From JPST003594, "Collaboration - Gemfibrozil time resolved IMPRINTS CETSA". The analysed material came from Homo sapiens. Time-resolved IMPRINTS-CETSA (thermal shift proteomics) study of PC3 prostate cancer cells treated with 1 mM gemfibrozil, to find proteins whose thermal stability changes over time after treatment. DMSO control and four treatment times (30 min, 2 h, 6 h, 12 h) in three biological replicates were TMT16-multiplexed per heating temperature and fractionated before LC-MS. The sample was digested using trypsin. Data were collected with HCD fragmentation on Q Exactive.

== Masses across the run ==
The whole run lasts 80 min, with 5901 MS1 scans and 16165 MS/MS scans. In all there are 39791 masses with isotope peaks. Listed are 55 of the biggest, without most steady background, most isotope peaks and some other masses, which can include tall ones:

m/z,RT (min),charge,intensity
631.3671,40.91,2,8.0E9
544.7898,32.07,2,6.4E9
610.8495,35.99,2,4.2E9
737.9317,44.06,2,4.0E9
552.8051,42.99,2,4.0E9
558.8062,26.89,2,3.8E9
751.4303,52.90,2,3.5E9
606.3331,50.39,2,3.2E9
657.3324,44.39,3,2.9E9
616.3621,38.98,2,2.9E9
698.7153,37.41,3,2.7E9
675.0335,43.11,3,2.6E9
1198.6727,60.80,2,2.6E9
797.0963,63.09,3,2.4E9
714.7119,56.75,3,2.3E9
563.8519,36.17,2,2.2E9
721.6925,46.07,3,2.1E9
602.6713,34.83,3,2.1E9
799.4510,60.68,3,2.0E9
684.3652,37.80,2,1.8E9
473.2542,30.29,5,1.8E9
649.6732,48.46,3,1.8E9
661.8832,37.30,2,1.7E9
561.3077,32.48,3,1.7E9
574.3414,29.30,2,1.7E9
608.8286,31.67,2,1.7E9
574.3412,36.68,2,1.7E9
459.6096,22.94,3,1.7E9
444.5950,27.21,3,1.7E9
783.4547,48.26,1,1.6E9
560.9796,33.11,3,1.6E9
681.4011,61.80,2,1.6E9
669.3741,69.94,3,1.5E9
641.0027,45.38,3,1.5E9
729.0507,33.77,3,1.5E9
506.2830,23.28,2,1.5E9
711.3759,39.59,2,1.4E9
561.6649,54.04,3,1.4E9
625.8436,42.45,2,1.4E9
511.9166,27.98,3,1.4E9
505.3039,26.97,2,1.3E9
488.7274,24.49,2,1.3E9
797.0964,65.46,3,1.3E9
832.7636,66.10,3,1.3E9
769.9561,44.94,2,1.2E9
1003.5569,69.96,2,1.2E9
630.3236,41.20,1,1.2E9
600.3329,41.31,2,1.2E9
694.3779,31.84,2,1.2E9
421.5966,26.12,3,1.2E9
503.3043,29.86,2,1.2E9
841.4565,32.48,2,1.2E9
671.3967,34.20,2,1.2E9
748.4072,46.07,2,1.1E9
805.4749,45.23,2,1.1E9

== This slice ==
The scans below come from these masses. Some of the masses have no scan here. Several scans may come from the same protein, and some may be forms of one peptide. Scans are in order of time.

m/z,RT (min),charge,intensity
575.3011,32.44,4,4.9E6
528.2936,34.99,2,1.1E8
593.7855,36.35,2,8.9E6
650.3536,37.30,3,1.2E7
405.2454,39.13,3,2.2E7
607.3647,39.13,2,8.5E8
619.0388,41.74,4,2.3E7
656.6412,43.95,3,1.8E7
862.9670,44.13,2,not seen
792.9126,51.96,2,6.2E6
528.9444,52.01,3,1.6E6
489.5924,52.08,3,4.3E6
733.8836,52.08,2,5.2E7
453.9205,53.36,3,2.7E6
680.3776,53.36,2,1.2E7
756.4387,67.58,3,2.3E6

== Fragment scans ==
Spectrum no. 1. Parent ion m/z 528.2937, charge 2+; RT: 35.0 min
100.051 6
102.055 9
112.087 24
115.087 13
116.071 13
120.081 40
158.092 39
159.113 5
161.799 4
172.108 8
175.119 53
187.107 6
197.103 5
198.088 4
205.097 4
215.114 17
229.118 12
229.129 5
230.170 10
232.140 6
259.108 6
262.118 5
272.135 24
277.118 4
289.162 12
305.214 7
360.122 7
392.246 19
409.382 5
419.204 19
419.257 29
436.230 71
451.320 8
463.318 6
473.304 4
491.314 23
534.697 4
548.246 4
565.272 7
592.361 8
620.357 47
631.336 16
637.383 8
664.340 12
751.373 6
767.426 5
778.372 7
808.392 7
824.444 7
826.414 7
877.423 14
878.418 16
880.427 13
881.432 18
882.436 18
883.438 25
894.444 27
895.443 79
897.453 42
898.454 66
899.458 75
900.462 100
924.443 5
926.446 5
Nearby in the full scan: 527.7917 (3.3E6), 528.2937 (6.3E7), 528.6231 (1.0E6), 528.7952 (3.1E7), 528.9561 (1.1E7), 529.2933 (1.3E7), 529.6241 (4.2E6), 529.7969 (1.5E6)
Match: (tmtpro)-SVEFGGR
Reliability: near certain
Runners-up: none in contention
Source protein: Protein NipSnap homolog 3A (NIPSNAP3A, Q9UFN0) (or a close relative)
Fragment assignments: 175.119 = y1, 232.140 = y2, 289.162 = y3, 436.230 = y4, 565.272 = y5, 664.340 = y6, 392.246 = b1, 491.314 = b2, 620.357 = b3, 767.426 = b4, 824.444 = b5, 158.092 = y1-NH3, 215.114 = y2-NH3, 272.135 = y3-NH3, 419.204 = y4-NH3, 548.246 = y5-NH3, 473.304 = b2-H2O, 463.318 = a2, 592.361 = a3, 262.118 = internal FGG, 102.055 = imm E, 112.087 = imm R-NH3, 120.081 = imm F, 305.214 = cleaved tag

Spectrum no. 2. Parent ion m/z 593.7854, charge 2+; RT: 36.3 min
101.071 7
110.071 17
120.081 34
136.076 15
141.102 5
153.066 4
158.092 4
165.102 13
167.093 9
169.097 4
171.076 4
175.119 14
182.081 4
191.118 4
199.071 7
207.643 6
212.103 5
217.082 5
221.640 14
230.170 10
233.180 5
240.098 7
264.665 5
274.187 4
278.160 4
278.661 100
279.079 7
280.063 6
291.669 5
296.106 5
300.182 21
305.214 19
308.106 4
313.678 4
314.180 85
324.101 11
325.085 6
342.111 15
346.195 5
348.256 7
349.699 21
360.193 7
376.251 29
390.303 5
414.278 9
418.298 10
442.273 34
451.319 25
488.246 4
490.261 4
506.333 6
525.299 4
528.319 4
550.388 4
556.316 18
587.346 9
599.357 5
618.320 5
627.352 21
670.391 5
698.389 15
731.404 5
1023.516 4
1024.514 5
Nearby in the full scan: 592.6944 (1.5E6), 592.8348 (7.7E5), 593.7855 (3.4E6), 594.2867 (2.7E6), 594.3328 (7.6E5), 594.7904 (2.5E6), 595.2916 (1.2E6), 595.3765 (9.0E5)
Match: (tmtpro)-HNAAFC(cam)Y
Reliability: near certain
Runners-up: none in contention
Source protein: Sorbitol dehydrogenase (SORD, Q00796)
Fragment assignments: 182.081 = y1, 342.111 = y2, 442.273 = b1, 556.316 = b2, 627.352 = b3, 698.389 = b4, 349.699 = b4^2, 324.101 = y2-H2O, 414.278 = a1, 528.319 = a2, 599.357 = a3, 670.391 = a4, 110.071 = imm H, 120.081 = imm F, 136.076 = imm Y, 305.214 = cleaved tag

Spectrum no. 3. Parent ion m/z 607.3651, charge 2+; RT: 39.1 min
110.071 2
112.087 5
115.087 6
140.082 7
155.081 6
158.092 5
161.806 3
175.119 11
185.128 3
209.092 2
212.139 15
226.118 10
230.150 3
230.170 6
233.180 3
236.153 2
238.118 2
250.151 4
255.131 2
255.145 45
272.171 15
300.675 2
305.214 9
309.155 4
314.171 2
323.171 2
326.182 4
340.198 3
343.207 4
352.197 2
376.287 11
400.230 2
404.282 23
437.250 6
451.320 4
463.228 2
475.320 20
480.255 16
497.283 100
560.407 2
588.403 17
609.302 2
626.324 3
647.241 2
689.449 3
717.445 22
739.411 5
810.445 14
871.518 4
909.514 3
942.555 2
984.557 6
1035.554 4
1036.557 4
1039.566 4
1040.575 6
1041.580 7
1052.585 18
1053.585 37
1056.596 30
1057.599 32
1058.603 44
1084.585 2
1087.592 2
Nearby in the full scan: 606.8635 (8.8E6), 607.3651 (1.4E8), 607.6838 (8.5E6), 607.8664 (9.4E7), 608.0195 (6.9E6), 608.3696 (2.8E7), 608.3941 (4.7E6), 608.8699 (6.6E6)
Match: (tmtpro)-VAIEPGAPR
Reliability: near certain
Runners-up: none in contention
Source protein: Sorbitol dehydrogenase (SORD, Q00796)
Fragment assignments: 175.119 = y1, 272.171 = y2, 343.207 = y3, 400.230 = y4, 497.283 = y5, 626.324 = y6, 739.411 = y7, 810.445 = y8, 404.282 = b1, 475.320 = b2, 588.403 = b3, 717.445 = b4, 871.518 = b6, 942.555 = b7, 158.092 = y1-NH3, 255.145 = y2-NH3, 326.182 = y3-NH3, 480.255 = y5-NH3, 609.302 = y6-NH3, 376.287 = a1, 560.407 = a3, 689.449 = a4, 155.081 = internal PG, 185.128 = internal AI, 226.118 = internal PGA, 314.171 = internal AIE, 323.171 = internal PGAP, 112.087 = imm R-NH3, 305.214 = cleaved tag

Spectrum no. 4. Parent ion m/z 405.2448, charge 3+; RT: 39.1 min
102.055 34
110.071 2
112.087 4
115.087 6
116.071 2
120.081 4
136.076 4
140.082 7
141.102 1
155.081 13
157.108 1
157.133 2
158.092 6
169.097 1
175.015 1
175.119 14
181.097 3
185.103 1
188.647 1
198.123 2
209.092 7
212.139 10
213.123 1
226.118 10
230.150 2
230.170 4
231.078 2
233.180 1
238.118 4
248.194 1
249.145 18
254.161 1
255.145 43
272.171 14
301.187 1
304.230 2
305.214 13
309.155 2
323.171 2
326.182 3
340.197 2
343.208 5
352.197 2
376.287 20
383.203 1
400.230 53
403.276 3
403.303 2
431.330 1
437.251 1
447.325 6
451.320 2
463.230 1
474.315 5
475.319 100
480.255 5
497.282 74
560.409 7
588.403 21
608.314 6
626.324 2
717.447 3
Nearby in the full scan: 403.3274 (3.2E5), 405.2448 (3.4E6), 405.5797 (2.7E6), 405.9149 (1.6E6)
Same neutral mass as scan 3, at another charge and at about the same time. The peaks in common include that scan's b3, b4, y1, y2, y3, y4, y5 and y6.
Match: (tmtpro)-VAIEPGAPR
Reliability: near certain
Runners-up: none in contention
Source protein: Sorbitol dehydrogenase (SORD, Q00796)
Fragment assignments: 175.119 = y1, 272.171 = y2, 343.208 = y3, 400.230 = y4, 497.282 = y5, 249.145 = y5^2, 626.324 = y6, 475.319 = b2, 588.403 = b3, 717.447 = b4, 157.108 = y1-H2O, 158.092 = y1-NH3, 254.161 = y2-H2O, 255.145 = y2-NH3, 326.182 = y3-NH3, 383.203 = y4-NH3, 480.255 = y5-NH3, 608.314 = y6-H2O, 376.287 = a1, 447.325 = a2, 560.409 = a3, 141.102 = internal AP-CO, 155.081 = internal PG, 169.097 = internal AP, 226.118 = internal PGA, 323.171 = internal PGAP, 102.055 = imm E, 112.087 = imm R-NH3, 305.214 = cleaved tag

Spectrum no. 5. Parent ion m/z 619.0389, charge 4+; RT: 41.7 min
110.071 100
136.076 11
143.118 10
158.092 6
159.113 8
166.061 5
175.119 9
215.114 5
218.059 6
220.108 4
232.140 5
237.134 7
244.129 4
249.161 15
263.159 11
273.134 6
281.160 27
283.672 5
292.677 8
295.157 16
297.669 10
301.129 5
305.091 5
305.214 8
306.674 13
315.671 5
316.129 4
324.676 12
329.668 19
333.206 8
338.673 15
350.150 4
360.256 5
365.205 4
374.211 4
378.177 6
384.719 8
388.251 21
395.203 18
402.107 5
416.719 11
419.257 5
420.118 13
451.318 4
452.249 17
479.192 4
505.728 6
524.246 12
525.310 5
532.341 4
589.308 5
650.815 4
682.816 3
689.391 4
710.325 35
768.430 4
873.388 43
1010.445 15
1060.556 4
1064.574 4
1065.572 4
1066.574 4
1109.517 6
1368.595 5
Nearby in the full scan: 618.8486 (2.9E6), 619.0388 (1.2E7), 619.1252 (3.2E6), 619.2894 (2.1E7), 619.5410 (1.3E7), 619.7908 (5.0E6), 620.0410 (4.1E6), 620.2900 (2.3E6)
Match: (tmtpro)-M(ox)HSVGIC(cam)GSDVHYWEYGR
Reliability: near certain
Runners-up: none in contention
Source protein: Sorbitol dehydrogenase (SORD, Q00796)
Fragment assignments: 175.119 = y1, 232.140 = y2, 395.203 = y3, 524.246 = y4, 710.325 = y5, 873.388 = y6, 1010.445 = y7, 505.728 = y7^2, 1109.517 = y8, 1368.595 = y11, 452.249 = b1, 589.308 = b2, 295.157 = b2^2, 338.673 = b3^2, 416.719 = b5^2, 682.816 = b10^2, 158.092 = y1-NH3, 215.114 = y2-NH3, 378.177 = y3-NH3, 525.310 = b2-CH4SO, 329.668 = b3-H2O^2, 768.430 = b5-CH4SO, 218.059 = internal C(cam)G, 237.134 = internal VH, 244.129 = internal SVG, 273.134 = internal HY-CO, 301.129 = internal HY, 305.091 = internal C(cam)GS, 316.129 = internal WE, 350.150 = internal YW, 420.118 = internal C(cam)GSD, 479.192 = internal YWE, 110.071 = imm H, 136.076 = imm Y, 305.214 = cleaved tag

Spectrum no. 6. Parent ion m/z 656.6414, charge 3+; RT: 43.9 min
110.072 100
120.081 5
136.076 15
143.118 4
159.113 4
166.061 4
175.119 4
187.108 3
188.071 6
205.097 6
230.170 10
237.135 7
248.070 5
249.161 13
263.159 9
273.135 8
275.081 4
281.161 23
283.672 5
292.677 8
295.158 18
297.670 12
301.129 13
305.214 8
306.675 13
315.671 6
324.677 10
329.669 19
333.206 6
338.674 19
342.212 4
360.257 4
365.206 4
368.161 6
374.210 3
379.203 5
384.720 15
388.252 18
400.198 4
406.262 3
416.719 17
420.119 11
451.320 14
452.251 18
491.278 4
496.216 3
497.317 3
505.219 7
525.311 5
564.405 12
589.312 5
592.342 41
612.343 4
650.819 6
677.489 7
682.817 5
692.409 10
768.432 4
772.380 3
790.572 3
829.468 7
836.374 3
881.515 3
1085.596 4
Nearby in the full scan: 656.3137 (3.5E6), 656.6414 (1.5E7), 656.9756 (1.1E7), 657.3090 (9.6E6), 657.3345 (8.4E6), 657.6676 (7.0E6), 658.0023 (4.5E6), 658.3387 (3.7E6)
Relative to scan 5, this peptide measures about 505.22 Da lighter. Recurring here: scan 5's b1, b2, b2^2, b3^2, b5^2 and b10^2. Shifted by that mass: that scan's y5 to 205.097 (y1 here), y6 to 368.161 (y2 here), y7 to 505.219 (y3 here).
Match: (tmtpro)-M(ox)HSVGIC(cam)GSDVHYW
Reliability: near certain
Runners-up: none in contention
Source protein: Sorbitol dehydrogenase (SORD, Q00796)
Fragment assignments: 205.097 = y1, 368.161 = y2, 505.219 = y3, 452.251 = b1, 589.312 = b2, 295.158 = b2^2, 338.674 = b3^2, 416.719 = b5^2, 682.817 = b10^2, 525.311 = b2-CH4SO, 612.343 = b3-CH4SO, 329.669 = b3-H2O^2, 379.203 = b4-H2O^2, 768.432 = b5-CH4SO, 881.515 = b6-CH4SO, 400.198 = internal VHY, 420.119 = internal C(cam)GSD, 110.072 = imm H, 136.076 = imm Y, 305.214 = cleaved tag

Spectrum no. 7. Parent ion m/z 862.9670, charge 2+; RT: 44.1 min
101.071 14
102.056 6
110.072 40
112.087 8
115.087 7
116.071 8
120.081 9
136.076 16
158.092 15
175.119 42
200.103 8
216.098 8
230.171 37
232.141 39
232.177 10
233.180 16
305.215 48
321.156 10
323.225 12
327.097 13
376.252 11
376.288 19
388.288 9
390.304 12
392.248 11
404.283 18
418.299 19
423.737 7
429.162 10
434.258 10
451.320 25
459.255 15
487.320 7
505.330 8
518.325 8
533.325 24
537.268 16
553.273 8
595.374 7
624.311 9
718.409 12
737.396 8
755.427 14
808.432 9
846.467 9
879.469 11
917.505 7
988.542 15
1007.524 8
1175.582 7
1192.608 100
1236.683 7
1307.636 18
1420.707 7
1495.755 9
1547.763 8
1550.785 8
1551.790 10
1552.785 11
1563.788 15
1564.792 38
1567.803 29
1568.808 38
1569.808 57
Match: no reliable match

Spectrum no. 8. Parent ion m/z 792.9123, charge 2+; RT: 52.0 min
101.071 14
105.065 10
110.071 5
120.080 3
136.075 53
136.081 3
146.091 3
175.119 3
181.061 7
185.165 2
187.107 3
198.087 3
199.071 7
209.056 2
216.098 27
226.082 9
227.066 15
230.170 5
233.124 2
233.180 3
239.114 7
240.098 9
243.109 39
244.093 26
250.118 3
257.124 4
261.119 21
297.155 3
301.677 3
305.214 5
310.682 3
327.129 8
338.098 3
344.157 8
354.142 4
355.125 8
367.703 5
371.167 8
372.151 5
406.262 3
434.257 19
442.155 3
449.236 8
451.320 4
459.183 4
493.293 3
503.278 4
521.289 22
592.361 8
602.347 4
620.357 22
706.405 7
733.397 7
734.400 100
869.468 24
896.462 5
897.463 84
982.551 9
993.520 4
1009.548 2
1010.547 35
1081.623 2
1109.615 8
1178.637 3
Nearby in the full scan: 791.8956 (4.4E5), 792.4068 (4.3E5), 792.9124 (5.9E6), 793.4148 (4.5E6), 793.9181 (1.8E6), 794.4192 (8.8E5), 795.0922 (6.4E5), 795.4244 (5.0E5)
Match: (tmtpro)-ESVNYLVSQQN
Reliability: near certain
Runners-up: none in contention
Source protein: Protein NipSnap homolog 3A (NIPSNAP3A, Q9UFN0) (or a close relative)
Fragment assignments: 261.119 = y2, 434.257 = b1, 521.289 = b2, 620.357 = b3, 734.400 = b4, 897.463 = b5, 1010.547 = b6, 1109.615 = b7, 243.109 = y2-H2O, 244.093 = y2-NH3, 371.167 = y3-H2O, 372.151 = y3-NH3, 459.183 = y4-NH3, 503.278 = b2-H2O, 602.347 = b3-H2O, 993.520 = b6-NH3, 1178.637 = b8-H2O, 406.262 = a1, 493.293 = a2, 592.361 = a3, 706.405 = a4, 869.468 = a5, 982.551 = a6, 1081.623 = a7, 187.107 = internal SV, 198.087 = internal SQ-H2O, 216.098 = internal SQ, 257.124 = internal QQ, 344.157 = internal SQQ, 101.071 = imm Q, 136.075 = imm Y, 305.214 = cleaved tag

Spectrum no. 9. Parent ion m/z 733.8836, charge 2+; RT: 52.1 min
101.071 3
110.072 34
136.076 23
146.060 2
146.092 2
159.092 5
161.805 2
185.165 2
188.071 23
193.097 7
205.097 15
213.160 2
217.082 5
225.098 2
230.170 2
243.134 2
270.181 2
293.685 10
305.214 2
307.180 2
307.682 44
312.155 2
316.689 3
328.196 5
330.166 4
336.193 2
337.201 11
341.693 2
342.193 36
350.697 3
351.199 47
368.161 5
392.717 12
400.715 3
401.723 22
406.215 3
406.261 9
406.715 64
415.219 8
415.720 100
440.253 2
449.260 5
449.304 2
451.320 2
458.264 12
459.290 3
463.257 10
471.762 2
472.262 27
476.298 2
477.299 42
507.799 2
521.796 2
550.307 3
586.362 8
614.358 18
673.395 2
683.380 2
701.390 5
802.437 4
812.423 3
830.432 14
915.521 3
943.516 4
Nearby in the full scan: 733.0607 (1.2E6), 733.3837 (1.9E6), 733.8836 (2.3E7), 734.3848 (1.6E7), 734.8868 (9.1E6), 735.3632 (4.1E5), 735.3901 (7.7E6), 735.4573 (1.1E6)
Match: (tmtpro)-TAHSELVGYW
Reliability: near certain
Runners-up: none in contention
Source protein: Protein NipSnap homolog 3A (NIPSNAP3A, Q9UFN0)
Fragment assignments: 205.097 = y1, 368.161 = y2, 406.261 = b1, 477.299 = b2, 614.358 = b3, 701.390 = b4, 830.432 = b5, 415.720 = b5^2, 943.516 = b6, 472.262 = b6^2, 521.796 = b7^2, 550.307 = b8^2, 459.290 = b2-H2O, 683.380 = b4-H2O, 812.423 = b5-H2O, 406.715 = b5-H2O^2, 463.257 = b6-H2O^2, 449.304 = a2, 586.362 = a3, 673.395 = a4, 802.437 = a5, 915.521 = a6, 185.165 = internal LV-CO, 213.160 = internal LV, 217.082 = internal SE, 225.098 = internal HS, 243.134 = internal EL, 270.181 = internal LVG, 312.155 = internal SEL-H2O, 330.166 = internal SEL, 110.072 = imm H, 136.076 = imm Y, 159.092 = imm W, 305.214 = cleaved tag

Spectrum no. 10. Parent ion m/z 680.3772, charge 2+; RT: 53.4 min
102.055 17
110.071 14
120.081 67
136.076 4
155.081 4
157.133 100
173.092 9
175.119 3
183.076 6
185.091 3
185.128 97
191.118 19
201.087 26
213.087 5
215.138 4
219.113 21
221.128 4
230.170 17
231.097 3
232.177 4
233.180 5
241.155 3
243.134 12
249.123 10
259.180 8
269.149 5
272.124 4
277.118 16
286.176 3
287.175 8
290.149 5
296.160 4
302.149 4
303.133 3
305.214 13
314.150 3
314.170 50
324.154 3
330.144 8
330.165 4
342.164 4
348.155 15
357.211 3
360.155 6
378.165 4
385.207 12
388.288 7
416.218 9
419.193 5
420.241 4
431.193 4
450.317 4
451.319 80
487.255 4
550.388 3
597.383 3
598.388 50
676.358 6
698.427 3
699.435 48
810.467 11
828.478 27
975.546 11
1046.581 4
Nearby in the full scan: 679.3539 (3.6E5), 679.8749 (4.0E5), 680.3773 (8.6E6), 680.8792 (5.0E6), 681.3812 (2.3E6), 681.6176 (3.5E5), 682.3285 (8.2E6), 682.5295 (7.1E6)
Match: ALEAFETFK(tmtpro)
Reliability: near certain
Runners-up: none in contention
Source protein: Sorbitol dehydrogenase (SORD, Q00796)
Fragment assignments: 451.319 = y1, 598.388 = y2, 699.435 = y3, 828.478 = y4, 975.546 = y5, 1046.581 = y6, 185.128 = b2, 314.170 = b3, 385.207 = b4, 810.467 = y4-H2O, 296.160 = b3-H2O, 157.133 = a2, 286.176 = a3, 357.211 = a4, 173.092 = internal EA-CO, 183.076 = internal EA-H2O, 191.118 = internal AF-CO, 201.087 = internal EA, 213.087 = internal ET-H2O, 215.138 = internal LE-CO, 219.113 = internal AF, 221.128 = internal TF-CO, 231.097 = internal ET, 243.134 = internal LE, 249.123 = internal TF, 277.118 = internal FE, 330.144 = internal EAF-H2O, 348.155 = internal EAF, 360.155 = internal FET-H2O, 378.165 = internal FET, 102.055 = imm E, 120.081 = imm F, 305.214 = cleaved tag

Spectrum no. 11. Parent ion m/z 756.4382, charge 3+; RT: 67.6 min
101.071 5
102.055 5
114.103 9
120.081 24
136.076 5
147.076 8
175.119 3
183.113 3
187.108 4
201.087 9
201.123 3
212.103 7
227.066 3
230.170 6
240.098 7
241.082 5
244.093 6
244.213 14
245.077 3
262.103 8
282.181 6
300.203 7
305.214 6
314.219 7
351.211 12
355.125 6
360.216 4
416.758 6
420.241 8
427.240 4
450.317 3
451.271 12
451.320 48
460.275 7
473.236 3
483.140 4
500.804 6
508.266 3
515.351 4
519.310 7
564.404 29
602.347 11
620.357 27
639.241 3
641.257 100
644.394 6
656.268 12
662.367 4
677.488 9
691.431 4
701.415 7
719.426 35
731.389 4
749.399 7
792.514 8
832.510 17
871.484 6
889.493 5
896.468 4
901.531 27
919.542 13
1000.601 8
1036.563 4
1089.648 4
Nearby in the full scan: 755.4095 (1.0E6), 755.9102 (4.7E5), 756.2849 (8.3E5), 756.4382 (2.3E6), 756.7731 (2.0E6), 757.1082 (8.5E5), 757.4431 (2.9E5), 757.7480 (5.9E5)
Match: (tmtpro)-DVTVLSVAEEQDLLK(tmtpro)
Reliability: near certain
Runners-up: none in contention
Source protein: Zinc finger protein 638 (ZNF638, Q14966)
Fragment assignments: 451.320 = y1, 564.404 = y2, 677.488 = y3, 792.514 = y4, 420.241 = b1, 519.310 = b2, 620.357 = b3, 719.426 = b4, 832.510 = b5, 919.542 = b6, 1089.648 = b8, 602.347 = b3-H2O, 701.415 = b4-H2O, 901.531 = b6-H2O, 1000.601 = b7-H2O, 691.431 = a4, 101.071 = imm Q, 102.055 = imm E, 305.214 = cleaved tag

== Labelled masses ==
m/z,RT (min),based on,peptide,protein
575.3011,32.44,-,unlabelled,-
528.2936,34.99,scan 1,(tmtpro)-SVEFGGR,NIPSNAP3A (or a close relative)
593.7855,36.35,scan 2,(tmtpro)-HNAAFC(cam)Y,SORD
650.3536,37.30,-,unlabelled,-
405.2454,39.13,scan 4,(tmtpro)-VAIEPGAPR,SORD
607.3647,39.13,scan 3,(tmtpro)-VAIEPGAPR,SORD
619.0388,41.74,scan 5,(tmtpro)-M(ox)HSVGIC(cam)GSDVHYWEYGR,SORD
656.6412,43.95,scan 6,(tmtpro)-M(ox)HSVGIC(cam)GSDVHYW,SORD
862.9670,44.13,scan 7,unlabelled,-
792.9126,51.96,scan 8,(tmtpro)-ESVNYLVSQQN,NIPSNAP3A (or a close relative)
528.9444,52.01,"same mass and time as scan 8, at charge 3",(tmtpro)-ESVNYLVSQQN,NIPSNAP3A (or a close relative)
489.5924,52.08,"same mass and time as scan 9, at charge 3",(tmtpro)-TAHSELVGYW,NIPSNAP3A
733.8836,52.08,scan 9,(tmtpro)-TAHSELVGYW,NIPSNAP3A
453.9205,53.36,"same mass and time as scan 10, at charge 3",ALEAFETFK(tmtpro),SORD
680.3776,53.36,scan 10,ALEAFETFK(tmtpro),SORD
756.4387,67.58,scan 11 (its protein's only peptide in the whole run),(tmtpro)-DVTVLSVAEEQDLLK(tmtpro),ZNF638 (rests on one peptide)

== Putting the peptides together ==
- Scans 1, 8 and 9: 3 peptides of Protein NipSnap homolog 3A (NIPSNAP3A, Q9UFN0). These scans cover residues 64-80 and 225-235 of its 247 residues. 2 of the peptides could also come from a close relative.
- Scans 2, 3, 4, 5, 6 and 10: 5 peptides of Sorbitol dehydrogenase (SORD, Q00796). These scans cover residues 39-56, 92-100, 135-141 and 331-339 of its 357 residues.